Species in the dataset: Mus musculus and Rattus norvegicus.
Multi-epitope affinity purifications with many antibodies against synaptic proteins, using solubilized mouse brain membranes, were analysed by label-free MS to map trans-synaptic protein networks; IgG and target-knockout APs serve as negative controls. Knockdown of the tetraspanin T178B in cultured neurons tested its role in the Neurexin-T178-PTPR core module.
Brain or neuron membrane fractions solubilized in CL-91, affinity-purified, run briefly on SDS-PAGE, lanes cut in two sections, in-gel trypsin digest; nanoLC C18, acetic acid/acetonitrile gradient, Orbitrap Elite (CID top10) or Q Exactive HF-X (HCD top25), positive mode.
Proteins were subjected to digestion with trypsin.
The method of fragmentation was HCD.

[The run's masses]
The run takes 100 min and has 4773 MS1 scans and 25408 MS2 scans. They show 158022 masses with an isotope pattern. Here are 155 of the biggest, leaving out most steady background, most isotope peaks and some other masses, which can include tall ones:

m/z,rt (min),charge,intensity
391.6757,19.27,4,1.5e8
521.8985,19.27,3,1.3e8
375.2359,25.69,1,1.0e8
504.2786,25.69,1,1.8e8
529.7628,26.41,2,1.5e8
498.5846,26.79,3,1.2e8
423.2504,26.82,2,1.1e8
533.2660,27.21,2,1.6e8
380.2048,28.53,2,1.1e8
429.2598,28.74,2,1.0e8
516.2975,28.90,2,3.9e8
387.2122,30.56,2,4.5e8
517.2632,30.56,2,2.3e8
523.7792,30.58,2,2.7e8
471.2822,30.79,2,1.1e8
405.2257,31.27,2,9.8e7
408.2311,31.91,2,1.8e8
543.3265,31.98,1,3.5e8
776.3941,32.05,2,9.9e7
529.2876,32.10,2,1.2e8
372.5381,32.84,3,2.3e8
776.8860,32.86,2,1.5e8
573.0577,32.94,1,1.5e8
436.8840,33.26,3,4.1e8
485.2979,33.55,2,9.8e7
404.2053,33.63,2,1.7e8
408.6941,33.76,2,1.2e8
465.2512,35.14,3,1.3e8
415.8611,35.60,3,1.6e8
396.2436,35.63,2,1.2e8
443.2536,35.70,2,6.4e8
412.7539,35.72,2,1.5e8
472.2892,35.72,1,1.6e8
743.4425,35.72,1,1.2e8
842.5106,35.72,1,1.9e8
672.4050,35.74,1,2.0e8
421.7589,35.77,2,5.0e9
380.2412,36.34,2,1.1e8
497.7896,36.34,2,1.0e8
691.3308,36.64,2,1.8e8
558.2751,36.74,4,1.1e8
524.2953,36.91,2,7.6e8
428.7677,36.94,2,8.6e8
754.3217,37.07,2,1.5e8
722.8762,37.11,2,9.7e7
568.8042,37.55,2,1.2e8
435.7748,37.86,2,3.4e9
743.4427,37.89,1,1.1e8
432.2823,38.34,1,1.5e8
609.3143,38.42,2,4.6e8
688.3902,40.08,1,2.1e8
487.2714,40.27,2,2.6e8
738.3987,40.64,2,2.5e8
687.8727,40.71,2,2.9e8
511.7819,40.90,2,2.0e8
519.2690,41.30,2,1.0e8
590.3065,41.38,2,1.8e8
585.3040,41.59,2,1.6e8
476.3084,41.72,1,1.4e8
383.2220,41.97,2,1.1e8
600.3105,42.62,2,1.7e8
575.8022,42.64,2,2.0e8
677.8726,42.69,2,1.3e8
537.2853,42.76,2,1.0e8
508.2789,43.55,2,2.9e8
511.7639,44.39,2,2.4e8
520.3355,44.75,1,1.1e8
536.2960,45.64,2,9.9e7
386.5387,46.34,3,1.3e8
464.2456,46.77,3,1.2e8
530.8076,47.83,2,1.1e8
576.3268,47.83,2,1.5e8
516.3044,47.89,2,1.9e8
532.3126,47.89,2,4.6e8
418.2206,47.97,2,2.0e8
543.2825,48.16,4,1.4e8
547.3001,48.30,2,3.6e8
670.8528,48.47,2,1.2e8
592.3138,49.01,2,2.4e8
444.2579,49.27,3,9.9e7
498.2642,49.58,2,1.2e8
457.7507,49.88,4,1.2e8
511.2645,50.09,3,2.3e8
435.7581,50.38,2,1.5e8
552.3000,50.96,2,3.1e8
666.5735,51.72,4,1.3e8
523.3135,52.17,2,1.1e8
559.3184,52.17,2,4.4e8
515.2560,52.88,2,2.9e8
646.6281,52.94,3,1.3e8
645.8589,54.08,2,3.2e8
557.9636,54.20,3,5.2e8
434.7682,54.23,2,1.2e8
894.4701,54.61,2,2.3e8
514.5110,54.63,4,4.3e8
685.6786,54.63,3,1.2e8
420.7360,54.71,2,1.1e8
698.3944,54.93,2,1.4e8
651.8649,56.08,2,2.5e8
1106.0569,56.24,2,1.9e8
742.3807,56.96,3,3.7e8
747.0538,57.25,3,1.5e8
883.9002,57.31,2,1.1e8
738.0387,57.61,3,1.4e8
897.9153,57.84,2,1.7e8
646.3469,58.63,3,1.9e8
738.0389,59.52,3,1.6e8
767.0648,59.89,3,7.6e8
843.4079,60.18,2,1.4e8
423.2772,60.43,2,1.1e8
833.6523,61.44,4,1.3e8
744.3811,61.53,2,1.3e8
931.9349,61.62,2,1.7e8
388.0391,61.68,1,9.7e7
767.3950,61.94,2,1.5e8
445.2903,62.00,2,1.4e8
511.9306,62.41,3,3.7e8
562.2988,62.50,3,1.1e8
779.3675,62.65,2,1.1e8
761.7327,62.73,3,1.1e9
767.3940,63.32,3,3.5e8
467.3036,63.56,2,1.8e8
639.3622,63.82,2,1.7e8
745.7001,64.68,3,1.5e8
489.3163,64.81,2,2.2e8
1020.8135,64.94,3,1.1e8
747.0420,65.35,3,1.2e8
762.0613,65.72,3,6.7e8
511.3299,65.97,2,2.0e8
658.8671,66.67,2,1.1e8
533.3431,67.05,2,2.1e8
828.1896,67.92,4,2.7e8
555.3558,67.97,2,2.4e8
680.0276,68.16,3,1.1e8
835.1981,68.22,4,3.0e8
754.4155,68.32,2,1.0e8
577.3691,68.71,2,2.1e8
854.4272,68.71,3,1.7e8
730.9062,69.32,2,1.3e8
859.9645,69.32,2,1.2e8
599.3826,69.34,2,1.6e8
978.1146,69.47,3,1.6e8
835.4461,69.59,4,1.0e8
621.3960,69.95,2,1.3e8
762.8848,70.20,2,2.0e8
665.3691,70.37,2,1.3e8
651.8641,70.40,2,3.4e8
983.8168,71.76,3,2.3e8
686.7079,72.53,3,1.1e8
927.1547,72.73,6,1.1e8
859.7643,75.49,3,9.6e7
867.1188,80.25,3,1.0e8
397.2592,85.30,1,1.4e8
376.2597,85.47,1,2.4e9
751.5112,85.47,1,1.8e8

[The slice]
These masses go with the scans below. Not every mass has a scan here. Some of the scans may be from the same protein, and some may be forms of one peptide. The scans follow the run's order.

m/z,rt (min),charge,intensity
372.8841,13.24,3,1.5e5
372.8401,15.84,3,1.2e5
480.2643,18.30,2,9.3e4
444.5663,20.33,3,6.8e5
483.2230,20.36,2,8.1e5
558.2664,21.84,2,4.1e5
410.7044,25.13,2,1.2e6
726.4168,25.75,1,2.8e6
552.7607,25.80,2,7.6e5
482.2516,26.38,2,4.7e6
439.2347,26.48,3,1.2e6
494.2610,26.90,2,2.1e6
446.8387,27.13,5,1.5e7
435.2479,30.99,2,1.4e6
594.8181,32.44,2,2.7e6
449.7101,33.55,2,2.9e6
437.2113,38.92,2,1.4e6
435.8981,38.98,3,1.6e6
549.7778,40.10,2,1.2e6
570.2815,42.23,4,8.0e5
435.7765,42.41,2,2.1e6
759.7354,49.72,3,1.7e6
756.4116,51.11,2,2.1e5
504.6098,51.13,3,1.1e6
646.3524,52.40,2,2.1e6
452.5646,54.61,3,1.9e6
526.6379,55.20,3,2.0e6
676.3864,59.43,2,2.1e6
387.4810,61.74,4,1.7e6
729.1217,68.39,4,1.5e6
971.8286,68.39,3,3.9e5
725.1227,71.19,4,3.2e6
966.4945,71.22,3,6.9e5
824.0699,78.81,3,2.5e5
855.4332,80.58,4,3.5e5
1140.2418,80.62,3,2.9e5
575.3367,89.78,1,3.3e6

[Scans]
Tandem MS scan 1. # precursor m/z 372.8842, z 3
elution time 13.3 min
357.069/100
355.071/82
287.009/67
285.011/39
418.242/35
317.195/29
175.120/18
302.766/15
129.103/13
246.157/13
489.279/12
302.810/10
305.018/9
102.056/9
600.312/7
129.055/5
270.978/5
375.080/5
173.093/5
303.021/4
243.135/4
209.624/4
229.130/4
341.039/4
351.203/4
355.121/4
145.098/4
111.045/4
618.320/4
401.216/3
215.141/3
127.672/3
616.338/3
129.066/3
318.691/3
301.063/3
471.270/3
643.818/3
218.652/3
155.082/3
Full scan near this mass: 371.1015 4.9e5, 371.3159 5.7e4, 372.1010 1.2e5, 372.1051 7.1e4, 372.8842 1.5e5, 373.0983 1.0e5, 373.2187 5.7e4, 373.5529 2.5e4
Peak identities: 102.056 = Imm-E; 129.103 = b2++; 175.120 = y1+; 209.624 = y4++; 229.130 = y2-NH3+; 246.157 = y2+; 317.195 = y3+; 401.216 = y4-NH3+; 418.242 = y4+; 471.270 = y5-H2O+; 489.279 = y5+; 600.312 = y6-H2O+; 618.320 = y6+
Sequences that fit: {"KKLEEATAAR": "secure"}

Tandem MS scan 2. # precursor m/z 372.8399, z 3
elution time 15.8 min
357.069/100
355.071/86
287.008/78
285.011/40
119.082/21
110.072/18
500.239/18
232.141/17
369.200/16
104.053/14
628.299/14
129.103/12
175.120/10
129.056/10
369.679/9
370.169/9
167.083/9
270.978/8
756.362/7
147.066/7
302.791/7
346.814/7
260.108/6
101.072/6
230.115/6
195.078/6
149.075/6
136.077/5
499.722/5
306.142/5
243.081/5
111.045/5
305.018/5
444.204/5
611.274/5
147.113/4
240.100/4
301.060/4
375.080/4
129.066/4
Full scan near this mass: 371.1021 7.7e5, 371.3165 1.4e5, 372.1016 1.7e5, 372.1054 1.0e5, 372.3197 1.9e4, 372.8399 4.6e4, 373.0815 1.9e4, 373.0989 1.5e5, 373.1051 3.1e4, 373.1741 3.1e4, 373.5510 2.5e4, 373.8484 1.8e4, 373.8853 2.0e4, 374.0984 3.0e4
Peak identities: 101.072 = Imm-Q; 104.053 = Imm-M; 110.072 = Imm-H; 175.120 = y1+; 230.115 = b2+; 232.141 = y2+; 306.142 = y5-NH3++; 369.200 = y3+; 370.169 = y6-NH3++; 444.204 = y7++; 499.722 = y8-NH3++; 500.239 = y4+; 611.274 = y5-NH3+; 628.299 = y5+; 756.362 = y6+
Sequences that fit: {"TQMQQMHGR": "secure"}

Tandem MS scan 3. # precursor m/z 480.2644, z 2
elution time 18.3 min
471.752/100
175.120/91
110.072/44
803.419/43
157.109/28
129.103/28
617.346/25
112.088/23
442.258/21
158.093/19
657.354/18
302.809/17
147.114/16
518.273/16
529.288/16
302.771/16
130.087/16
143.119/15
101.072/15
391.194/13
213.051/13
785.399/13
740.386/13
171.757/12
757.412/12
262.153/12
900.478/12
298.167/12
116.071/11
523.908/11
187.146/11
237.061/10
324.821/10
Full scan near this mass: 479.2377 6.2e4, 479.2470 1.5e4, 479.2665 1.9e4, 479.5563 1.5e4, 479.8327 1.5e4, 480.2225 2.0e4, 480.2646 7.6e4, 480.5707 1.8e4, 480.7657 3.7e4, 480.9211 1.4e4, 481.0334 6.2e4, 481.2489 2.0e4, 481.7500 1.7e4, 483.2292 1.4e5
Peak identities: 101.072 = Imm-Q; 112.088 = Imm-R-NH3; 157.109 = y1-H2O+; 158.093 = y1-NH3+; 175.120 = y1+; 442.258 = b3+; 471.752 = p-NH3++; 518.273 = y4+; 529.288 = b4+; 617.346 = y5+; 657.354 = b5+; 757.412 = a6+; 785.399 = b6+; 803.419 = y6+
Sequences that fit: {"RWVSQQR": "secure"}

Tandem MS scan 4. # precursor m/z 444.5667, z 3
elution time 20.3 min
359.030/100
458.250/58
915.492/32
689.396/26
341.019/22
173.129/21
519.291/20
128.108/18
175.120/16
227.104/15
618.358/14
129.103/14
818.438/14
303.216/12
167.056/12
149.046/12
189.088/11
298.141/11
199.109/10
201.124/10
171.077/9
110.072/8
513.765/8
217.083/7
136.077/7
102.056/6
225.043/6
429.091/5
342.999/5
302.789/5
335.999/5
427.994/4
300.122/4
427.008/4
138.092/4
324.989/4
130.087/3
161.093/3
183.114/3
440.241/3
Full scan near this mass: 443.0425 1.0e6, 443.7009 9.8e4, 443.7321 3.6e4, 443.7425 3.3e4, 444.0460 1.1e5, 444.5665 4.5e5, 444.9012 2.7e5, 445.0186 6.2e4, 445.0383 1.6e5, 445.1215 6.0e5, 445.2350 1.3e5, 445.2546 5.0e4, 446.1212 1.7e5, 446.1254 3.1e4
Peak identities: 102.056 = Imm-E; 161.093 = internal-TS-CO; 171.077 = internal-TS-H2O; 173.129 = a2+; 175.120 = y1+; 183.114 = b2-H2O+; 189.088 = internal-TS; 199.109 = internal-EP-CO; 201.124 = b2+; 217.083 = internal-SE; 227.104 = internal-EP; 298.141 = internal-PEA; 303.216 = y2+; 458.250 = y8++; 513.765 = y9-H2O++; 519.291 = y4+; 618.358 = y5+; 689.396 = y6+; 818.438 = y7+; 915.492 = y8+
Sequences that fit: {"VTSEPEAVSEKR": "secure"}

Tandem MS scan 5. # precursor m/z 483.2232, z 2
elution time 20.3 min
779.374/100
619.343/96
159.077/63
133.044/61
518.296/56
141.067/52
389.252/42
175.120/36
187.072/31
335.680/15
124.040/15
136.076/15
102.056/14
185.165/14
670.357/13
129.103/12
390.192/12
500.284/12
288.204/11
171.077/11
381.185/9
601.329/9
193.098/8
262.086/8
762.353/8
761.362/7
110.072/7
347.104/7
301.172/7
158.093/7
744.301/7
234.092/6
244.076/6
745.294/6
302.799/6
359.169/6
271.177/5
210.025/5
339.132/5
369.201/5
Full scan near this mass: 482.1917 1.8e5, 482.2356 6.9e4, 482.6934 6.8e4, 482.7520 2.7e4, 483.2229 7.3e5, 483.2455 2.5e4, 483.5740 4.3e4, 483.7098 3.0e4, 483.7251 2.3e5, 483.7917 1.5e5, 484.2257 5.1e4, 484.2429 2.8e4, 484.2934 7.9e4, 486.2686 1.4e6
Peak identities: 102.056 = Imm-E; 133.044 = Imm-C(cam); 158.093 = y1-NH3+; 159.077 = a2+; 175.120 = y1+; 187.072 = b2+; 234.092 = internal-C(+57.02)T-CO; 244.076 = internal-C(+57.02)T-H2O; 262.086 = internal-C(+57.02)T; 271.177 = y2-NH3+; 288.204 = y2+; 301.172 = y5-H2O++; 347.104 = b3+; 381.185 = y6-H2O++; 389.252 = y3+; 390.192 = y6++; 500.284 = y4-H2O+; 518.296 = y4+; 601.329 = y5-H2O+; 619.343 = y5+; 761.362 = y6-H2O+; 762.353 = y6-NH3+; 779.374 = y6+
Sequences that fit: {"GEC(+57.02)TETLR": "secure"}

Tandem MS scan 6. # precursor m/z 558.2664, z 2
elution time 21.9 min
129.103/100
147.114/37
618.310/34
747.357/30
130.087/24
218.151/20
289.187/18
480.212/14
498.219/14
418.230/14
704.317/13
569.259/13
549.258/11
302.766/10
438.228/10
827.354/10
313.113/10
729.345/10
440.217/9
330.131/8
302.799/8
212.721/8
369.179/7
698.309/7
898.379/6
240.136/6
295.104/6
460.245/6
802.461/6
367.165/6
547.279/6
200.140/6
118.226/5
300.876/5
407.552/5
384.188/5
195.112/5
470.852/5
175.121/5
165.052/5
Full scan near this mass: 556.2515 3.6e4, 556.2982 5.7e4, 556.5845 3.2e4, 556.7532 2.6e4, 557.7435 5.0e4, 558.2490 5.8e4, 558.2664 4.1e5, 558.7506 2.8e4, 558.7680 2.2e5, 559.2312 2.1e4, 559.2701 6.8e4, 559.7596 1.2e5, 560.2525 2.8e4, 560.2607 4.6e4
Peak identities: 129.103 = y1-H2O+; 130.087 = y1-NH3+; 147.114 = y1+; 200.140 = y2-H2O+; 218.151 = y2+; 289.187 = y3+; 330.131 = internal-EAE; 369.179 = b3+; 418.230 = y4+; 438.228 = y8++; 480.212 = b4-H2O+; 498.219 = b4+; 547.279 = y5+; 549.258 = p-H2O++; 569.259 = b5+; 618.310 = y6+; 698.309 = b6+; 729.345 = y7-H2O+; 747.357 = y7+; 827.354 = b7+; 898.379 = b8+
Sequences that fit: {"(-17.03)-QEKEAEEAAK": "secure"}

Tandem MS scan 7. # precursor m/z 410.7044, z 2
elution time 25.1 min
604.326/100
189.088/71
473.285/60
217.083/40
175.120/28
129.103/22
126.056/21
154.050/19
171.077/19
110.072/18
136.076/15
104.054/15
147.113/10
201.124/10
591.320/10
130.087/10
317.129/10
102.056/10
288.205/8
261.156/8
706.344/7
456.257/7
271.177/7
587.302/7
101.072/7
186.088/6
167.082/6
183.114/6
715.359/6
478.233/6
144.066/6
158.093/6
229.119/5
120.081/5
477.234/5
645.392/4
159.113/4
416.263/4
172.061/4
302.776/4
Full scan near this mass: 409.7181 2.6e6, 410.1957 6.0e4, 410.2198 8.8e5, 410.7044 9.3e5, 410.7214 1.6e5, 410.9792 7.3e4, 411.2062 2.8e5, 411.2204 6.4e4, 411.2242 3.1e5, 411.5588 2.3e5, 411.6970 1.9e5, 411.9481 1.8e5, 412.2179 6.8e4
Peak identities: 101.072 = Imm-Q; 102.056 = Imm-E; 104.054 = Imm-M; 158.093 = y1-NH3+; 175.120 = y1+; 186.088 = internal-GQ; 189.088 = a2+; 217.083 = b2+; 271.177 = y2-NH3+; 288.205 = y2+; 317.129 = internal-MGQ; 416.263 = y3+; 456.257 = y4-NH3+; 473.285 = y4+; 587.302 = y5-NH3+; 604.326 = y5+; 715.359 = y6-H2O+
Sequences that fit: {"SEMGQLR": "secure"}

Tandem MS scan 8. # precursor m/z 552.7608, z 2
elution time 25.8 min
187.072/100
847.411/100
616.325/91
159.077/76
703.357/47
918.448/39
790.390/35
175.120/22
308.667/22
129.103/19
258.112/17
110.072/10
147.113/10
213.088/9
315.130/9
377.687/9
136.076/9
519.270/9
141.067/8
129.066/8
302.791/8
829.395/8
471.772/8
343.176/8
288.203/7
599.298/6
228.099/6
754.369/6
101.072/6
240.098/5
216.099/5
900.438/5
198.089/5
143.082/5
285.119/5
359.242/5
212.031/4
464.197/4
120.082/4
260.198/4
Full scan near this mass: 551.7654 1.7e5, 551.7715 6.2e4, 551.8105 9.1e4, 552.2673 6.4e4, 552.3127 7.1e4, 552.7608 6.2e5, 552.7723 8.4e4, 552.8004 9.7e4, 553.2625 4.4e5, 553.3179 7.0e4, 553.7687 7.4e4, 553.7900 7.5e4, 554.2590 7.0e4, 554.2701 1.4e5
Peak identities: 101.072 = internal-AG-CO; 129.066 = internal-AG; 143.082 = internal-AA; 159.077 = a2+; 175.120 = y1+; 187.072 = b2+; 198.089 = internal-AGS-H2O; 216.099 = internal-AGS; 240.098 = b3-H2O+; 258.112 = b3+; 288.203 = y2+; 308.667 = y5++; 315.130 = b4+; 343.176 = y6-H2O++; 359.242 = y3+; 519.270 = y4+; 599.298 = y5-NH3+; 616.325 = y5+; 703.357 = y6+; 790.390 = y7+; 829.395 = y8-H2O+; 847.411 = y8+; 900.438 = y9-H2O+; 918.448 = y9+
Sequences that fit: {"DAAGSSPC(+57.02)ALR": "secure"}

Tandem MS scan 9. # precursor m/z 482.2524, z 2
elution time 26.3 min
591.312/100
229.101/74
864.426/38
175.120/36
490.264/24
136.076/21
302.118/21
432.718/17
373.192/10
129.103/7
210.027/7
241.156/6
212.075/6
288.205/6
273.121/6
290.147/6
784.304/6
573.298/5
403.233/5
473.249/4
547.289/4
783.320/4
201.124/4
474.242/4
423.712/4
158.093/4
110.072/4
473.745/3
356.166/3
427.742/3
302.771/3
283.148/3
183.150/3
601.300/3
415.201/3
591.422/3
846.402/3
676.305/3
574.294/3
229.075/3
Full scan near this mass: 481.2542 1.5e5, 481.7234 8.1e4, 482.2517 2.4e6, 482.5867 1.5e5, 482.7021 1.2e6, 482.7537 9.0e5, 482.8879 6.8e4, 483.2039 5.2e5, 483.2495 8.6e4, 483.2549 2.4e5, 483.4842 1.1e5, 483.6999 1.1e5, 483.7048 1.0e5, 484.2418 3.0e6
Peak identities: 158.093 = y1-NH3+; 175.120 = y1+; 273.121 = y2-NH3+; 290.147 = y2+; 403.233 = y3+; 423.712 = y8-H2O++; 432.718 = y8++; 473.249 = p-H2O++; 474.242 = b5+; 490.264 = y4+; 547.289 = y5+; 864.426 = y8+
Sequences that fit: {"VLM(+15.99)GGSLS(+27.99)R": "probable"}

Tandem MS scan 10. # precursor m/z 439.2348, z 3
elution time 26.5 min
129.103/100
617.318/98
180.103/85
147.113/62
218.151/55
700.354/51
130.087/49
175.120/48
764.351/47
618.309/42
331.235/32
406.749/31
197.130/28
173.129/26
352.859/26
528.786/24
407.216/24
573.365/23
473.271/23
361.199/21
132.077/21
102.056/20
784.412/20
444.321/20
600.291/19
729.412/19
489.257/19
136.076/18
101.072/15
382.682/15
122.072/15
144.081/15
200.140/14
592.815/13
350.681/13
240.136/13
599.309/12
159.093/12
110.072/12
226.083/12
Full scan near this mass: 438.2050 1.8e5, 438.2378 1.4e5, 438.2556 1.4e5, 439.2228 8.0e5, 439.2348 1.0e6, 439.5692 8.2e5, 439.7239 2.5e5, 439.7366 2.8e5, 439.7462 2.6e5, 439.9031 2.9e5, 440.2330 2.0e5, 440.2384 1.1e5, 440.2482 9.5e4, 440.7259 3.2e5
Peak identities: 101.072 = Imm-Q; 102.056 = Imm-E; 129.103 = y1-H2O+; 130.087 = y1-NH3+; 147.113 = y1+; 200.140 = y2-H2O+; 218.151 = y2+; 226.083 = b2-NH3+; 331.235 = y3+; 406.749 = y7-H2O++; 444.321 = y4+; 473.271 = y8++; 528.786 = y9-NH3++; 573.365 = y5+; 592.815 = y10-NH3++
Sequences that fit: {"NQQDEKELLAK": "secure"}

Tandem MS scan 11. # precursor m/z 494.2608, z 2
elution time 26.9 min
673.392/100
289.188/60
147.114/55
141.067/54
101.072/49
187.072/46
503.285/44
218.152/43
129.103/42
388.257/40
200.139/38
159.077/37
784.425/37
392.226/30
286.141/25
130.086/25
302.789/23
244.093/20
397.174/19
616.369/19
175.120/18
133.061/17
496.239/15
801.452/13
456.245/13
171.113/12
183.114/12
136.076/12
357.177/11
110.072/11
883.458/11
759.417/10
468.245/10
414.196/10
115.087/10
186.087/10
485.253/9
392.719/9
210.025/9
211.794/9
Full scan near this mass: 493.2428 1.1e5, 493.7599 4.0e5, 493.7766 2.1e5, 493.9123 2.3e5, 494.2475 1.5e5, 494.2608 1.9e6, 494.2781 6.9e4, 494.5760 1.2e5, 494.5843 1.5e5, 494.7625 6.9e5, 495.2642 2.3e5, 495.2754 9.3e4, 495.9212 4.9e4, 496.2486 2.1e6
Peak identities: 101.072 = Imm-Q; 129.103 = y1-H2O+; 130.086 = y1-NH3+; 147.114 = y1+; 159.077 = a2+; 171.113 = internal-GL; 186.087 = internal-QG; 187.072 = b2+; 200.139 = y2-H2O+; 218.152 = y2+; 244.093 = internal-DQ; 286.141 = internal-GLD; 289.188 = y3+; 357.177 = internal-DVAA; 388.257 = y4+; 392.226 = y8-H2O++; 392.719 = y8-NH3++; 485.253 = p-H2O++; 503.285 = y5+; 616.369 = y6+; 673.392 = y7+; 784.425 = y8-NH3+; 801.452 = y8+
Sequences that fit: {"ADQGLDVAAK": "secure"}

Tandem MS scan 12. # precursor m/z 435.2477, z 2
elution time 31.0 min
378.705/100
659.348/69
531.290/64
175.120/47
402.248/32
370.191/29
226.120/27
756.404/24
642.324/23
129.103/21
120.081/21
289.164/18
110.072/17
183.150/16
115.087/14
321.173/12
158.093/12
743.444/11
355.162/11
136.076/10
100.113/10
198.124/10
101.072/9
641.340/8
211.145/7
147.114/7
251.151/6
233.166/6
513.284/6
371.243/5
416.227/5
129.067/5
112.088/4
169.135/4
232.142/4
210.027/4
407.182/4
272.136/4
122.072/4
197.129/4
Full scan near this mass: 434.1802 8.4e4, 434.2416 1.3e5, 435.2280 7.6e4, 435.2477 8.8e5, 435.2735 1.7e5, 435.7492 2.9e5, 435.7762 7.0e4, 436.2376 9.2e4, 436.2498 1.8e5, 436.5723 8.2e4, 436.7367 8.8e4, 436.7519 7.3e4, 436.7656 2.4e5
Peak identities: 101.072 = Imm-Q; 112.088 = Imm-R-NH3; 158.093 = y1-NH3+; 175.120 = y1+; 183.150 = a2+; 198.124 = internal-PQ-CO; 211.145 = b2+; 226.120 = internal-PQ; 232.142 = y2+; 272.136 = y3-NH3+; 289.164 = y3+; 321.173 = y6-H2O++; 355.162 = internal-PQE; 370.191 = y7-NH3++; 378.705 = y7++; 402.248 = y4+; 513.284 = y5-H2O+; 531.290 = y5+; 641.340 = y6-H2O+; 642.324 = y6-NH3+; 659.348 = y6+; 756.404 = y7+
Sequences that fit: {"LPQELGGR": "secure"}

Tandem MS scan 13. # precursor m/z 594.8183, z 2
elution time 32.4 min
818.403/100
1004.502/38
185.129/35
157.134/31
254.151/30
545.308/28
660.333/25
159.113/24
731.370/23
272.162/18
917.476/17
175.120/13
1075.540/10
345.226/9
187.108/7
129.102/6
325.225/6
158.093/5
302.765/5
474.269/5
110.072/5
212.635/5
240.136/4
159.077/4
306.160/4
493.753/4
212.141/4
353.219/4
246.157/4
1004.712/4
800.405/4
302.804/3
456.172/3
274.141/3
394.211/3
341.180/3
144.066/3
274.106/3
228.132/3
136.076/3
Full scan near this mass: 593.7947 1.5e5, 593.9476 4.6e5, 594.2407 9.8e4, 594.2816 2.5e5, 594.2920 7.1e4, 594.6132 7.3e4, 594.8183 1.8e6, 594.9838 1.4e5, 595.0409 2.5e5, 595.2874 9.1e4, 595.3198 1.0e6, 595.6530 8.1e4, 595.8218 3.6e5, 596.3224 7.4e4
Peak identities: 157.134 = a2+; 158.093 = y1-NH3+; 159.077 = internal-AS; 159.113 = internal-SV-CO; 175.120 = y1+; 185.129 = b2+; 187.108 = internal-SV; 246.157 = y2+; 254.151 = b3-H2O+; 272.162 = b3+; 274.106 = internal-SAD; 274.141 = internal-SVS; 345.226 = y3+; 353.219 = b4-H2O+; 474.269 = y4+; 493.753 = y10-H2O++; 545.308 = y5+; 660.333 = y6+; 731.370 = y7+; 818.403 = y8+; 917.476 = y9+; 1004.502 = y10+; 1075.540 = y11+
Sequences that fit: {"LASVSADAEVAR": "secure"}

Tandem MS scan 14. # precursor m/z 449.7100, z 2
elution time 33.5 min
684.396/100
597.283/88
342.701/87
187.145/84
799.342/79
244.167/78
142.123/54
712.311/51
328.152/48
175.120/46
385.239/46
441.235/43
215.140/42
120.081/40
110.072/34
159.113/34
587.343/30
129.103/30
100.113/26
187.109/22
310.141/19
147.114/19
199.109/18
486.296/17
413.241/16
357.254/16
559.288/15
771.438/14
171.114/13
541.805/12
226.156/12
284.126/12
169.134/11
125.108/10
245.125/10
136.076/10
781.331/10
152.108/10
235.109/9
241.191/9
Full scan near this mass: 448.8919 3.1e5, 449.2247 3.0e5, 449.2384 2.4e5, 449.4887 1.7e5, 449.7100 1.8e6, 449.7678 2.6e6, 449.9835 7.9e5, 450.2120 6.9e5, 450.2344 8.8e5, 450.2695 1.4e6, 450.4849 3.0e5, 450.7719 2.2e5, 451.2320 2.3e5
Peak identities: 120.081 = Imm-F; 159.113 = a2+; 175.120 = y1+; 187.109 = b2+; 245.125 = y2-NH3+; 284.126 = b3-H2O+; 597.283 = y5+; 712.311 = y6+; 781.331 = y7-H2O+; 799.342 = y7+
Sequences that fit: {"VSDFGMSR": "secure"}
Likely also present: ITPTELPK, charge 2, m/z 449.77; its peaks: 147.114 = y1+; 215.140 = b2+; 244.167 = y2+; 413.241 = b4+; 486.296 = y4+; 587.343 = y5+; 684.396 = y6+

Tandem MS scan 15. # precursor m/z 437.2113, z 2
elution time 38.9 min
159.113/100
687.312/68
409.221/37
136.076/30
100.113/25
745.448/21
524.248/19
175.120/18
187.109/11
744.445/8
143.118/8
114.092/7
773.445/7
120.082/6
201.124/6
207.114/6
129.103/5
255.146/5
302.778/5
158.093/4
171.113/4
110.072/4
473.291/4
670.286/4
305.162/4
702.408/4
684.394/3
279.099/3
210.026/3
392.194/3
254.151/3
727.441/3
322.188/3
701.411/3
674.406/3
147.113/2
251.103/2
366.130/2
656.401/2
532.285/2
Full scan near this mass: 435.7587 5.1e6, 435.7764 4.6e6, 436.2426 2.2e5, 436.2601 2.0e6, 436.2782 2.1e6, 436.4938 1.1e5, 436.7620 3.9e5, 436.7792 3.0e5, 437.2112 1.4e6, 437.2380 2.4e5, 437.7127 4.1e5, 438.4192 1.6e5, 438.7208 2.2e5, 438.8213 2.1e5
Peak identities: 120.082 = Imm-F; 136.076 = Imm-Y; 158.093 = y1-NH3+; 159.113 = a2+; 175.120 = y1+; 187.109 = b2+; 251.103 = internal-YD-CO; 279.099 = internal-YD; 305.162 = y2-NH3+; 322.188 = y2+; 366.130 = internal-YDS; 392.194 = y3-NH3+; 409.221 = y3+; 524.248 = y4+; 670.286 = y5-NH3+; 687.312 = y5+
Sequences that fit: {"SVYDSFR": "secure"}

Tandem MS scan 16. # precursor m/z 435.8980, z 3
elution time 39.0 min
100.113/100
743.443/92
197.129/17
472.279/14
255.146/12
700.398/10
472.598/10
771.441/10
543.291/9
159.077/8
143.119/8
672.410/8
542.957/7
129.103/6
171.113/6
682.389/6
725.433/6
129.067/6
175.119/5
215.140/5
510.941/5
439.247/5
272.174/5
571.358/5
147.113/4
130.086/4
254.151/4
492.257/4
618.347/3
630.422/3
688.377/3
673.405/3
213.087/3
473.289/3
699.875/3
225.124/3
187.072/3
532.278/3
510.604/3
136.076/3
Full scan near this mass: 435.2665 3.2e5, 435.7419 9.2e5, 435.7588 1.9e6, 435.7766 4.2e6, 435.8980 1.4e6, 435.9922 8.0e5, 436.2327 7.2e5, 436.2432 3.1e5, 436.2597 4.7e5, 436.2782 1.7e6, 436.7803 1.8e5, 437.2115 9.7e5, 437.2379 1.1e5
Peak identities: 129.103 = y1-H2O+; 130.086 = y1-NH3+; 147.113 = y1+; 215.140 = a2+; 225.124 = b2-H2O+; 439.247 = y7++; 532.278 = y9++; 630.422 = y5+
Sequences that fit: {"EIDASC(+57.02)IKIEK": "probable"}

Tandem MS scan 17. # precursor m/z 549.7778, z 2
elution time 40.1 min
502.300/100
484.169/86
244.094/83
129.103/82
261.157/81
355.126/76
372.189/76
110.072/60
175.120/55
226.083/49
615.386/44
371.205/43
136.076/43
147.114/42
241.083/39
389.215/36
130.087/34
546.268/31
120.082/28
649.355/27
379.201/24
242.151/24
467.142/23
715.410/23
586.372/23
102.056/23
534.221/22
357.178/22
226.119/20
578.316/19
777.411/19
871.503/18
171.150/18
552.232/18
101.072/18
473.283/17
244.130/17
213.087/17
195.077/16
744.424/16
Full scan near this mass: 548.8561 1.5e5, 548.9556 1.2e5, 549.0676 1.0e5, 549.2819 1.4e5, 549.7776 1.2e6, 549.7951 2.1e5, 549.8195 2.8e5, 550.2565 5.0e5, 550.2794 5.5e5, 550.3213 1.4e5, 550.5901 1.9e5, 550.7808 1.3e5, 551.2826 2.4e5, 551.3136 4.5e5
Peak identities: 101.072 = Imm-Q; 102.056 = Imm-E; 129.103 = y1-H2O+; 130.087 = y1-NH3+; 147.114 = y1+; 213.087 = a2+; 226.083 = internal-EN-H2O; 241.083 = b2+; 242.151 = internal-LQ; 244.094 = internal-EN; 244.130 = y2-NH3+; 261.157 = y2+; 355.126 = b3+; 357.178 = internal-NEL; 371.205 = y3-H2O+; 372.189 = y3-NH3+; 389.215 = y3+; 467.142 = b4-NH3+; 484.169 = b4+; 502.300 = y4+; 615.386 = y5+; 744.424 = y6+
Sequences that fit: {"(-17.03)-QENELLQNK": "secure"}

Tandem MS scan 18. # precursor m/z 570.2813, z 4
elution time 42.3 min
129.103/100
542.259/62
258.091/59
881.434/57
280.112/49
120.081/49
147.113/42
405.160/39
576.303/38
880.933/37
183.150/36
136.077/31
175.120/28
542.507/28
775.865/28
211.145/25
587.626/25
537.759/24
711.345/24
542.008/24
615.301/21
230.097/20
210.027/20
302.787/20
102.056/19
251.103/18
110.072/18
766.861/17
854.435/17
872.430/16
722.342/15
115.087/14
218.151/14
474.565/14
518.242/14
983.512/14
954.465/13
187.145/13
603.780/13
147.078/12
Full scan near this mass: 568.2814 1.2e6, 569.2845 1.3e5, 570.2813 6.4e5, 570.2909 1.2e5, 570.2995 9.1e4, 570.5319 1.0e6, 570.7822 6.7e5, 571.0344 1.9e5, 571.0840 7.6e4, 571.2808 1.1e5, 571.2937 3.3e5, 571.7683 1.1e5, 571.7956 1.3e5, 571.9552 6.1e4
Peak identities: 102.056 = Imm-E; 120.081 = Imm-F; 129.103 = y1-H2O+; 147.113 = y1+; 183.150 = a2+; 211.145 = b2+; 218.151 = y2+; 405.160 = internal-PC(+57.02)F; 474.565 = y12+++; 518.242 = b4+; 542.008 = y18++++; 576.303 = y5+; 587.626 = y15+++; 603.780 = y10++; 615.301 = b5+; 711.345 = y12++; 722.342 = y18+++; 766.861 = y13-H2O++; 775.865 = y13++; 872.430 = y15-NH3++; 880.933 = y15++; 881.434 = y15++ isotope; 954.465 = y16++
Sequences that fit: {"IPC(+57.02)FPIESKEEEDKTEQAK": "secure"}

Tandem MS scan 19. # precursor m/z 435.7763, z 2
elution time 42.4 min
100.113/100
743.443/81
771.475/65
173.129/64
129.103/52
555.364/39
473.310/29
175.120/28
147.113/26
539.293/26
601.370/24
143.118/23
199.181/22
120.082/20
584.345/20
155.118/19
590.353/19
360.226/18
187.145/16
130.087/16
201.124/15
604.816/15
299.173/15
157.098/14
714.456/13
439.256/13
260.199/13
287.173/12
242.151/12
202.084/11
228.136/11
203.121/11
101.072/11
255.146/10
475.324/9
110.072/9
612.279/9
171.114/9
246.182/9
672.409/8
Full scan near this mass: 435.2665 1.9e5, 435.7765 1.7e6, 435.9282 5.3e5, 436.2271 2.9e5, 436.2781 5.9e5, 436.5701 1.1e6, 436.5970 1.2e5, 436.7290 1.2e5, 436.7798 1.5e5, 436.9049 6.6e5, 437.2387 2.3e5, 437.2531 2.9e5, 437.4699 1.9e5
Peak identities: 101.072 = Imm-Q; 129.103 = a2+; 130.087 = y1-NH3+; 147.113 = y1+; 157.098 = b2+; 246.182 = y2+; 299.173 = internal-GLQ; 360.226 = y3+; 473.310 = y4+; 584.345 = y5-NH3+; 601.370 = y5+; 714.456 = y6+; 771.475 = y7+
Sequences that fit: {"VGLQLNVK": "secure"}

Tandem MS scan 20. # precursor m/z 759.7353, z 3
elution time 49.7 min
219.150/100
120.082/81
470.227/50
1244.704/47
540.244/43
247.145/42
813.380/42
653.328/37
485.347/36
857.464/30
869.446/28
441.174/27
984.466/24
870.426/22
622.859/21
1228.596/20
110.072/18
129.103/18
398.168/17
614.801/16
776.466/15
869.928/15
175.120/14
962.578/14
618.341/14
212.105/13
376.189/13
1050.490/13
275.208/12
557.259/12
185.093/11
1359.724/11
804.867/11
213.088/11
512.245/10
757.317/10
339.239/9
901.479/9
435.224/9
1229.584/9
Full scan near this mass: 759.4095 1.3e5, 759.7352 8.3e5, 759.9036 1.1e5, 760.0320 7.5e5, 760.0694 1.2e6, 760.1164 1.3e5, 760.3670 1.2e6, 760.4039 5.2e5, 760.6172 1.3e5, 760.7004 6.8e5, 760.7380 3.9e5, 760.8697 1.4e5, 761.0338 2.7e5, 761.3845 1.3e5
Peak identities: 120.082 = Imm-F; 129.103 = y1-H2O+; 185.093 = internal-SP; 212.105 = internal-PN; 213.088 = internal-DP; 219.150 = a2+; 247.145 = b2+; 275.208 = y2+; 339.239 = internal-PLK; 376.189 = b3+; 398.168 = internal-DPNA; 470.227 = internal-PSGLD; 485.347 = y4+; 622.859 = y11++; 776.466 = y6+; 857.464 = y16++; 962.578 = y8+; 1244.704 = y11+; 1359.724 = y12+
Sequences that fit: {"FVETSPSGLDPNASVYQPLKK": "probable"}

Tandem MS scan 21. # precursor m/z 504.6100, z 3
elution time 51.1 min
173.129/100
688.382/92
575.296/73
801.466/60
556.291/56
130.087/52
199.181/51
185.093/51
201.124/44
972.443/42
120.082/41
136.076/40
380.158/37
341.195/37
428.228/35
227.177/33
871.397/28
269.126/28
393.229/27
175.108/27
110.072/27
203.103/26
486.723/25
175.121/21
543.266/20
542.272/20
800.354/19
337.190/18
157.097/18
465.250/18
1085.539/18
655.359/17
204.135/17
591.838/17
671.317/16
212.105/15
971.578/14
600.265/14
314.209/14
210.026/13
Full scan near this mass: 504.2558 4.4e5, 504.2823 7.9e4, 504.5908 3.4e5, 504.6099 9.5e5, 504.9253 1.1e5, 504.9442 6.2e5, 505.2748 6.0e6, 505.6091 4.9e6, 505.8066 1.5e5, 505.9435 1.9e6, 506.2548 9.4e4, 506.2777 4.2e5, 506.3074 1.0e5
Peak identities: 110.072 = Imm-H; 173.129 = a2+; 175.121 = y1+; 201.124 = b2+; 314.209 = b3+; 486.723 = y8++; 542.272 = y4+; 543.266 = y9++; 671.317 = y5+; 800.354 = y6+; 871.397 = y7+; 972.443 = y8+; 1085.539 = y9+
Sequences that fit: {"SLLLLTAEEHTER": "secure"}

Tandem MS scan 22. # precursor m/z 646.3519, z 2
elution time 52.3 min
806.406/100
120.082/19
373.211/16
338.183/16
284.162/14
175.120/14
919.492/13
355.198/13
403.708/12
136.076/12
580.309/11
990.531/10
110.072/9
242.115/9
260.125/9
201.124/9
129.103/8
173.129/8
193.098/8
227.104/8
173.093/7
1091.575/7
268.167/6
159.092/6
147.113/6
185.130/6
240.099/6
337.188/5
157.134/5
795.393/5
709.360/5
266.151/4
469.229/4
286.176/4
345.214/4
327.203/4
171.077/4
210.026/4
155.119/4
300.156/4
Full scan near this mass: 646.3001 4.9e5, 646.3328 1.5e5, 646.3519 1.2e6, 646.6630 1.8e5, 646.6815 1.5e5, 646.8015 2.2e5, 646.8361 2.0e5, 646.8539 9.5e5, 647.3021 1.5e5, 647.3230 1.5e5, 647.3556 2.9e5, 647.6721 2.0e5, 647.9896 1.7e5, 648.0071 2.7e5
Peak identities: 136.076 = Imm-Y; 157.134 = internal-AL-CO; 173.093 = internal-TA; 173.129 = a2+; 175.120 = y1+; 185.130 = internal-AL; 201.124 = b2+; 227.104 = internal-PE; 242.115 = internal-STA-H2O; 260.125 = internal-STA; 268.167 = internal-TAL-H2O; 284.162 = b3-H2O+; 286.176 = internal-TAL; 338.183 = y2+; 345.214 = a4+; 355.198 = b4-H2O+; 373.211 = b4+; 403.708 = y6++; 469.229 = internal-PEIE; 580.309 = y4+; 709.360 = y5+; 806.406 = y6+; 919.492 = y7+; 990.531 = y8+; 1091.575 = y9+
Sequences that fit: {"LSTALPEIEYR": "secure"}

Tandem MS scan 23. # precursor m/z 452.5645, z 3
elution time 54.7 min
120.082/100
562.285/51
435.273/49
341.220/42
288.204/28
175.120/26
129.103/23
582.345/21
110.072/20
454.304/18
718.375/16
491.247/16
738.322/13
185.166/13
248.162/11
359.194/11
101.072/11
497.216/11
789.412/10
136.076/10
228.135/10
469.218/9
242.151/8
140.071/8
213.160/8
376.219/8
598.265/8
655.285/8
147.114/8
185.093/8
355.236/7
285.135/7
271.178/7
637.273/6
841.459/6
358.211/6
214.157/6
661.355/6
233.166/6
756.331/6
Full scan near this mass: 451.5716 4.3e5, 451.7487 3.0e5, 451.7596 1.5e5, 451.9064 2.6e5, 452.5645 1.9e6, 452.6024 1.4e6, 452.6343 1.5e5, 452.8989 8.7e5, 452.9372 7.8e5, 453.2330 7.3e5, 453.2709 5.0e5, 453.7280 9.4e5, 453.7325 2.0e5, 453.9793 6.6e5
Peak identities: 110.072 = Imm-H; 120.082 = Imm-F; 175.120 = y1+; 271.178 = y2-NH3+; 285.135 = internal-FH; 288.204 = y2+; 435.273 = y3+; 497.216 = b4-H2O+; 582.345 = y4+; 598.265 = b5-H2O+; 655.285 = b6-H2O+; 756.331 = b7-H2O+; 841.459 = y7+
Sequences that fit: {"ETFHTGTFFLR": "probable"}
Likely also present: IVQLLAGVADQTK, charge 3, m/z 452.60; its peaks: 147.114 = y1+; 213.160 = b2+; 248.162 = y2+; 341.220 = b3+; 376.219 = y3+; 454.304 = b4+; 491.247 = y4+; 562.285 = y5+; 661.355 = y6+; 718.375 = y7+; 789.412 = y8+

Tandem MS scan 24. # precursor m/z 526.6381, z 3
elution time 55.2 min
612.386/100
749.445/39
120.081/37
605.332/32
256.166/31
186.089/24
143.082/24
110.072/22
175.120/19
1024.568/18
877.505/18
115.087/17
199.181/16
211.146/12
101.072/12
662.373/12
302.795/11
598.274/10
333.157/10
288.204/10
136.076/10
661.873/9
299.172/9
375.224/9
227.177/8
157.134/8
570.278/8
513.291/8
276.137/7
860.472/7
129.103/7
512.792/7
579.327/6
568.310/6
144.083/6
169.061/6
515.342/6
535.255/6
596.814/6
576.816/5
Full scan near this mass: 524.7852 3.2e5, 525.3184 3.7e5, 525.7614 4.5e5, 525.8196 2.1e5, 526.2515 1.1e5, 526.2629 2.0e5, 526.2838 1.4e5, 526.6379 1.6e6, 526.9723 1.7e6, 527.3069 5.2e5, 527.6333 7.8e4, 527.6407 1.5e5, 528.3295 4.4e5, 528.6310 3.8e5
Peak identities: 101.072 = Imm-Q; 110.072 = Imm-H; 115.087 = a2+; 120.081 = Imm-F; 143.082 = b2+; 175.120 = y1+; 186.089 = internal-GQ; 199.181 = internal-LL-CO; 227.177 = internal-LL; 256.166 = b3+; 276.137 = internal-QF; 288.204 = y2+; 299.172 = internal-LGQ; 333.157 = internal-GQF; 375.224 = y6++; 512.792 = y8++; 513.291 = y8++ isotope; 568.310 = y9-NH3++; 576.816 = y9++; 596.814 = y10-NH3++; 605.332 = y10++; 612.386 = y5+; 661.873 = y11++; 662.373 = y11++ isotope; 749.445 = y6+; 860.472 = y7-NH3+; 877.505 = y7+; 1024.568 = y8+
Sequences that fit: {"AALLGQFQHPNILR": "secure"}

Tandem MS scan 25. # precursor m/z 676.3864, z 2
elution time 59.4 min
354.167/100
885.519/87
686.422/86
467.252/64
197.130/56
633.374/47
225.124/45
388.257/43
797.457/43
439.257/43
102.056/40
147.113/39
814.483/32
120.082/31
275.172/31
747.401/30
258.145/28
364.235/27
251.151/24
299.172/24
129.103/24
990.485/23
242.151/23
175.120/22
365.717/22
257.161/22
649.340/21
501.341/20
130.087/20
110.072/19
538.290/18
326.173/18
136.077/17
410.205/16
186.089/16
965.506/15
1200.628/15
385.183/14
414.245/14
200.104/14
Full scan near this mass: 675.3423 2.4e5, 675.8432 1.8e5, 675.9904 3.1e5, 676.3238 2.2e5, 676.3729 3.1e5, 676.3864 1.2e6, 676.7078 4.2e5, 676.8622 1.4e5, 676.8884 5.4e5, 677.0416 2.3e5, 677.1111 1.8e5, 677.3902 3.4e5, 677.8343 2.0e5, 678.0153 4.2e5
Peak identities: 102.056 = Imm-E; 129.103 = y1-H2O+; 130.087 = y1-NH3+; 147.113 = y1+; 186.089 = internal-QG; 197.130 = a2+; 200.104 = internal-AQ; 225.124 = b2+; 242.151 = internal-QI; 257.161 = y2-H2O+; 258.145 = y2-NH3+; 275.172 = y2+; 299.172 = internal-GQI; 326.173 = a3+; 354.167 = b3+; 385.183 = internal-AQGQ; 388.257 = y3+; 439.257 = a4+; 467.252 = b4+; 501.341 = y4+; 538.290 = b5+; 686.422 = y6+; 797.457 = y7-NH3+; 814.483 = y7+; 885.519 = y8+
Sequences that fit: {"(-17.03)-QLEIAQGQILQK": "secure"}
Likely also present: LHLPTAPPPLNEGESLVSR, charge 3, m/z 676.37; its peaks: 175.120 = y1+; 251.151 = b2+; 364.235 = b3+; 633.374 = b6+; 747.401 = y7+; 990.485 = y9+; 1200.628 = y11+

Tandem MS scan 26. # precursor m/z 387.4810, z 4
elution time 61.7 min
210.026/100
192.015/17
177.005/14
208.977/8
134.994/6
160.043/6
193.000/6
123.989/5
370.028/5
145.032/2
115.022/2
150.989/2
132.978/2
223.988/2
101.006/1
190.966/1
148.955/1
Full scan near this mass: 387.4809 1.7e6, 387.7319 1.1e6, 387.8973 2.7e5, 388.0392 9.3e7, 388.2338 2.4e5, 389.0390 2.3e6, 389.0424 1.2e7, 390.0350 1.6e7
Peak identities: none
Sequences that fit: {"IKLDLFSALGDAKR": "uncertain"}

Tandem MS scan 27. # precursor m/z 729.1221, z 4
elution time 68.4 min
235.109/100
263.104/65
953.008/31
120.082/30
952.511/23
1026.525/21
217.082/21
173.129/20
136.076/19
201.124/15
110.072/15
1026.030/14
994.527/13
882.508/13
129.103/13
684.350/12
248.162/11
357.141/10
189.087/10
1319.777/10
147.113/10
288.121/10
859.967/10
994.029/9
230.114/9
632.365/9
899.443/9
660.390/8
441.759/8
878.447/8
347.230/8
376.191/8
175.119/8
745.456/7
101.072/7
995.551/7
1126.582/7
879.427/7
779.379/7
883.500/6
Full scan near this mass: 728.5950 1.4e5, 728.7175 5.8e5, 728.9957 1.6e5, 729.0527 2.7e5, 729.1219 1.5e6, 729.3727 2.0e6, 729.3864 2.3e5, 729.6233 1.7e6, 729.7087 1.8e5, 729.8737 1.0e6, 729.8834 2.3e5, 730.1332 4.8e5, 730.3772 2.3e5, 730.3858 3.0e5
Peak identities: 101.072 = Imm-Q; 110.072 = Imm-H; 120.082 = Imm-F; 129.103 = y1-H2O+; 147.113 = y1+; 173.129 = internal-LS-CO; 189.087 = internal-SE-CO; 201.124 = internal-LS; 217.082 = internal-SE; 235.109 = a2+; 248.162 = y2+; 263.104 = b2+; 288.121 = internal-SEA; 347.230 = y3+; 376.191 = b3+; 441.759 = y8++; 632.365 = y6+; 660.390 = y12++; 684.350 = y18+++; 745.456 = y7+; 859.967 = y15++; 882.508 = y8+; 952.511 = y17++; 953.008 = y17++ isotope; 994.029 = y18-CH4SO++; 994.527 = y18-CH4SO++ isotope; 1026.030 = y18++; 1026.525 = y18++ isotope; 1319.777 = y12+
Sequences that fit: {"DFLSEASIM(+15.99)GQFDHPNIIHLEGVVTK": "probable"}

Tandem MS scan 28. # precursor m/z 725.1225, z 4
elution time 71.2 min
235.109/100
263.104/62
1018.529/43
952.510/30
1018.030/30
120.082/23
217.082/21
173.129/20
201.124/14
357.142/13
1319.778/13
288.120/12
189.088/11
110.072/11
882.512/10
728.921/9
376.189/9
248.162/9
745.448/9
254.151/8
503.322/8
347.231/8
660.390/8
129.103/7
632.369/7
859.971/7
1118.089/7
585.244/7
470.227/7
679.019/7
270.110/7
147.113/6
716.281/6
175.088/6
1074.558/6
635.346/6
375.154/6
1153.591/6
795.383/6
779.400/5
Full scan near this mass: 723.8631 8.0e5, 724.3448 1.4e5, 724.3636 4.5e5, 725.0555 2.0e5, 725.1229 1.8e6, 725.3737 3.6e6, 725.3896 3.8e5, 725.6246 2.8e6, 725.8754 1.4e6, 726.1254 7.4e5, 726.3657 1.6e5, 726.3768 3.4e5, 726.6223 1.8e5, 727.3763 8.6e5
Relative to scan 27, the neutral mass is about 16.00 Da lighter. Recurring here: that scan's y3+, y6+, y7+, y8+, y12+, y12++, y15++ and y17++. Moved by the same mass, divided by the ion's charge: that scan's y18++ to 1018.030, y18+++ to 679.019.
Peak identities: 110.072 = Imm-H; 120.082 = Imm-F; 129.103 = y1-H2O+; 147.113 = y1+; 173.129 = internal-LS-CO; 189.088 = internal-SE-CO; 201.124 = internal-LS; 217.082 = internal-SE; 235.109 = a2+; 248.162 = y2+; 263.104 = b2+; 270.110 = internal-SEA-H2O; 288.120 = internal-SEA; 347.231 = y3+; 375.154 = internal-SEAS; 376.189 = b3+; 503.322 = y5+; 632.369 = y6+; 635.346 = y17+++; 660.390 = y12++; 679.019 = y18+++; 728.921 = y13++; 745.448 = y7+; 859.971 = y15++; 882.512 = y8+; 952.510 = y17++; 1018.030 = y18++; 1018.529 = y18++ isotope; 1074.558 = y19++; 1118.089 = y20++; 1319.778 = y12+
Sequences that fit: {"DFLSEASIMGQFDHPNIIHLEGVVTK": "secure"}

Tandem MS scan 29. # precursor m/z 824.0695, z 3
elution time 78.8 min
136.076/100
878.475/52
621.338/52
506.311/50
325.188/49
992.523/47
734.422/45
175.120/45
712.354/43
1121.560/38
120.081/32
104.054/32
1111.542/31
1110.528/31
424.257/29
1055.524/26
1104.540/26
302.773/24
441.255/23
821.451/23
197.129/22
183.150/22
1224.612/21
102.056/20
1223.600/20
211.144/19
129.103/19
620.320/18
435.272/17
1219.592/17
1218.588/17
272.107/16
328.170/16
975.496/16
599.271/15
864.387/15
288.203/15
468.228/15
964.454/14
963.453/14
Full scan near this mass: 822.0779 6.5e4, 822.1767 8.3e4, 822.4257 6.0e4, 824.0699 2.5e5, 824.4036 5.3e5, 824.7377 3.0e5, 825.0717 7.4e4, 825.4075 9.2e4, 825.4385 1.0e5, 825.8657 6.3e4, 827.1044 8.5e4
Peak identities: 102.056 = Imm-E; 104.054 = Imm-M; 120.081 = Imm-F; 136.076 = Imm-Y; 175.120 = y1+; 197.129 = internal-PV; 272.107 = b2+; 288.203 = y2+; 328.170 = internal-PVM; 435.272 = y3+; 441.255 = internal-PVMI; 468.228 = b4+; 506.311 = y4+; 599.271 = b5+; 621.338 = y5+; 712.354 = b6+; 734.422 = y6+; 821.451 = y7+; 878.475 = y8+; 975.496 = y9-NH3+; 992.523 = y9+; 1055.524 = b9+; 1104.540 = y10-NH3+; 1121.560 = y10+; 1218.588 = b10+; 1219.592 = b10+ isotope
Sequences that fit: {"C(+39.99)KPVMIITEYMENGSLDAFLR": "favoured"}

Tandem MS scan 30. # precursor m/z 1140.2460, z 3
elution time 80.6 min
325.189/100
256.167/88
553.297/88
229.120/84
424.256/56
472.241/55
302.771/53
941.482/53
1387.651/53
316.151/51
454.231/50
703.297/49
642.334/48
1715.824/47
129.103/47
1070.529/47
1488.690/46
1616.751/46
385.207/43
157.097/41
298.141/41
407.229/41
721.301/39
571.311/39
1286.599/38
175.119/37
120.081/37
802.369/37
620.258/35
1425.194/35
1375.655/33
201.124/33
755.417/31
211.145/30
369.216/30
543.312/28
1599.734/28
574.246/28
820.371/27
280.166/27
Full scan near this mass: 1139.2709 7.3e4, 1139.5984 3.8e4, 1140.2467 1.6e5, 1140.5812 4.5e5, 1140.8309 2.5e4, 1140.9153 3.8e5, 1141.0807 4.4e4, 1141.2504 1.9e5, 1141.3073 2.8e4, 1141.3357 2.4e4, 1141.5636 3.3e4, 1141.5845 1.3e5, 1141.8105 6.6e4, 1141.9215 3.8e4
Peak identities: 120.081 = Imm-F; 129.103 = a2+; 157.097 = b2+; 175.119 = y1+; 201.124 = internal-VT; 229.120 = internal-VE; 256.167 = b3+; 298.141 = internal-VES-H2O; 316.151 = internal-VES; 385.207 = b4+; 454.231 = b5-H2O+; 472.241 = b5+; 543.312 = a6+; 553.297 = b6-H2O+; 571.311 = b6+; 642.334 = y6+; 755.417 = y7+; 941.482 = y9+; 1070.529 = y10+; 1286.599 = y12+; 1387.651 = y13+; 1488.690 = y14+; 1599.734 = y15-NH3+; 1616.751 = y15+; 1715.824 = y16+
Sequences that fit: {"GVVESVVTIEDDFITVVQTTTDEGELGSHSVR": "probable"}

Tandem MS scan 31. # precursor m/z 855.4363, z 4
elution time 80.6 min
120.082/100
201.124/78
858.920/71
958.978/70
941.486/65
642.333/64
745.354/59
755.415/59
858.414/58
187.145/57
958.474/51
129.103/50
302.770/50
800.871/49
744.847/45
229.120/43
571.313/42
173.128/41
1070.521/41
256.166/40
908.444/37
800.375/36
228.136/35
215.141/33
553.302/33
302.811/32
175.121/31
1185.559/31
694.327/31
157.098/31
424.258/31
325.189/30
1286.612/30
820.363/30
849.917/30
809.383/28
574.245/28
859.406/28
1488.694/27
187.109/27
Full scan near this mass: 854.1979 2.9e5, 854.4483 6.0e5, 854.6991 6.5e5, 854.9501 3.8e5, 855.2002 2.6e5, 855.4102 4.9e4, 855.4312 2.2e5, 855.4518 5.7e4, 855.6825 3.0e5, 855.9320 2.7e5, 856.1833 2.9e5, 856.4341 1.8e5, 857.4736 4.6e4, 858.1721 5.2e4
Same neutral mass as scan 30, at another charge and at about the same time. The peaks in common include that scan's b6+, y1+, y6+, y7+, y9+, y10+, y12+ and y14+.
Peak identities: 120.082 = Imm-F; 129.103 = a2+; 157.098 = b2+; 173.128 = internal-VT-CO; 175.121 = y1+; 187.109 = internal-SV; 187.145 = internal-TI-CO; 201.124 = internal-VT; 215.141 = internal-TI; 228.136 = internal-VQ; 229.120 = internal-VE; 256.166 = b3+; 553.302 = b6-H2O+; 571.313 = b6+; 642.333 = y6+; 694.327 = y13++; 744.847 = y14++; 745.354 = y14++ isotope; 755.415 = y7+; 800.375 = y15-NH3++; 800.871 = y15-NH3++ isotope; 849.917 = y16-NH3++; 858.414 = y16++; 858.920 = y16++ isotope; 941.486 = y9+; 958.474 = y18++; 958.978 = y18++ isotope; 1070.521 = y10+; 1185.559 = y11+; 1286.612 = y12+; 1488.694 = y14+
Sequences that fit: {"GVVESVVTIEDDFITVVQTTTDEGELGSHSVR": "probable"}

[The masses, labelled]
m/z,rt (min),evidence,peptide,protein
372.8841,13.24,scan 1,KKLEEATAAR,Maco1
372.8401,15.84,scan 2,TQMQQMHGR,Epha4
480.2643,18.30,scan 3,RWVSQQR,Lmtk3
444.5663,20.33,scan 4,VTSEPEAVSEKR,Map2
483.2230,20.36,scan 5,GEC(+57.02)TETLR,Maco1
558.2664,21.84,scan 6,(-17.03)-QEKEAEEAAK,Maco1
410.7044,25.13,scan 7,SEMGQLR,Maco1
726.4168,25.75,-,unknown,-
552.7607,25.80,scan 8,DAAGSSPC(+57.02)ALR,Lmtk3
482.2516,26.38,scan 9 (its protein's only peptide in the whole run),VLM(+15.99)GGSLS(+27.99)R,Esrp2 (rests on one peptide)
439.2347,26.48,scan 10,NQQDEKELLAK,Map2
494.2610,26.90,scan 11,ADQGLDVAAK,Map2
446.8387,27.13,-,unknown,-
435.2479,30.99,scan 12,LPQELGGR,Ephb6
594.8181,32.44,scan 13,LASVSADAEVAR,Map2
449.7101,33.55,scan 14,VSDFGMSR,Epha4
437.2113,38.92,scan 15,SVYDSFR,Maco1
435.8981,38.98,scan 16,EIDASC(+57.02)IKIEK,Epha4
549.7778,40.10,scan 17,(-17.03)-QENELLQNK,Maco1
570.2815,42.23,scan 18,IPC(+57.02)FPIESKEEEDKTEQAK,Map2
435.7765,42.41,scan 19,VGLQLNVK,Ephb6
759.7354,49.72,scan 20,FVETSPSGLDPNASVYQPLKK,Maco1
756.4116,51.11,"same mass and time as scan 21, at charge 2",SLLLLTAEEHTER,Ifnar1
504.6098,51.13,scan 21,SLLLLTAEEHTER,Ifnar1
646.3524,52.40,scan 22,LSTALPEIEYR,Maco1
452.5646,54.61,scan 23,ETFHTGTFFLR,Ifnar1
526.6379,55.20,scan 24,AALLGQFQHPNILR,Ephb6
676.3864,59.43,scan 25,(-17.03)-QLEIAQGQILQK,Maco1
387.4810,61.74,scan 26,IKLDLFSALGDAKR (uncertain),"Maco1, if the peptide is right"
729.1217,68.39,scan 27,DFLSEASIM(+15.99)GQFDHPNIIHLEGVVTK,Epha4 (or a close relative)
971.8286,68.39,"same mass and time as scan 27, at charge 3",DFLSEASIM(+15.99)GQFDHPNIIHLEGVVTK,Epha4 (or a close relative)
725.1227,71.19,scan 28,DFLSEASIMGQFDHPNIIHLEGVVTK,Epha4 (or a close relative)
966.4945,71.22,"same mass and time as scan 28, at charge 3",DFLSEASIMGQFDHPNIIHLEGVVTK,Epha4 (or a close relative)
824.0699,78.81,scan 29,C(+39.99)KPVMIITEYMENGSLDAFLR (uncertain),"Epha4, if the peptide is right"
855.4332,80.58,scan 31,GVVESVVTIEDDFITVVQTTTDEGELGSHSVR,Map2
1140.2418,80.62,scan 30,GVVESVVTIEDDFITVVQTTTDEGELGSHSVR,Map2
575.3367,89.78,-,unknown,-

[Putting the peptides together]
- Scans 1, 5, 6, 7, 15, 17, 20, 22 and 25: 9 peptides of Macoilin (Maco1, Q4V7D3, Rattus norvegicus). These scans cover residues 64-70, 211-220, 243-253, 423-438, 481-490, 500-507, 592-603 and 644-664 of its 664 residues. Scan 26 may belong here too.
- Scans 2, 14, 16, 27 and 28: 4 peptides of Ephrin type-A receptor 4 (Epha4, Q03137, Mus musculus). These scans cover residues 615-625, 666-691, 762-769 and 974-982 of its 986 residues. 1 of the peptides could also come from a close relative. Scan 29 may belong here too.
- Scans 3 and 8: 2 peptides of non-specific serine/threonine protein kinase (Lmtk3, A0A8I5ZR67, Rattus norvegicus). These scans cover residues 968-978 and 1308-1314 of its 1446 residues.
- Scans 4, 10, 11, 13, 18, 30 and 31: 6 peptides of Microtubule-associated protein 2 (Map2, P15146, Rattus norvegicus). These scans cover residues 520-531, 613-623, 759-777, 823-834, 1037-1046 and 1286-1317 of its 1861 residues.
- Scans 12, 19 and 24: 3 peptides of Ephrin type-B receptor 6 (Ephb6, P0C0K7, Rattus norvegicus). These scans cover residues 184-191, 385-392 and 712-725 of its 1013 residues.
- Scans 21 and 23: 2 peptides of Interferon alpha and beta receptor subunit 1 (Ifnar1, D3ZDS9, Rattus norvegicus). These scans cover residues 345-355 and 534-546 of its 643 residues.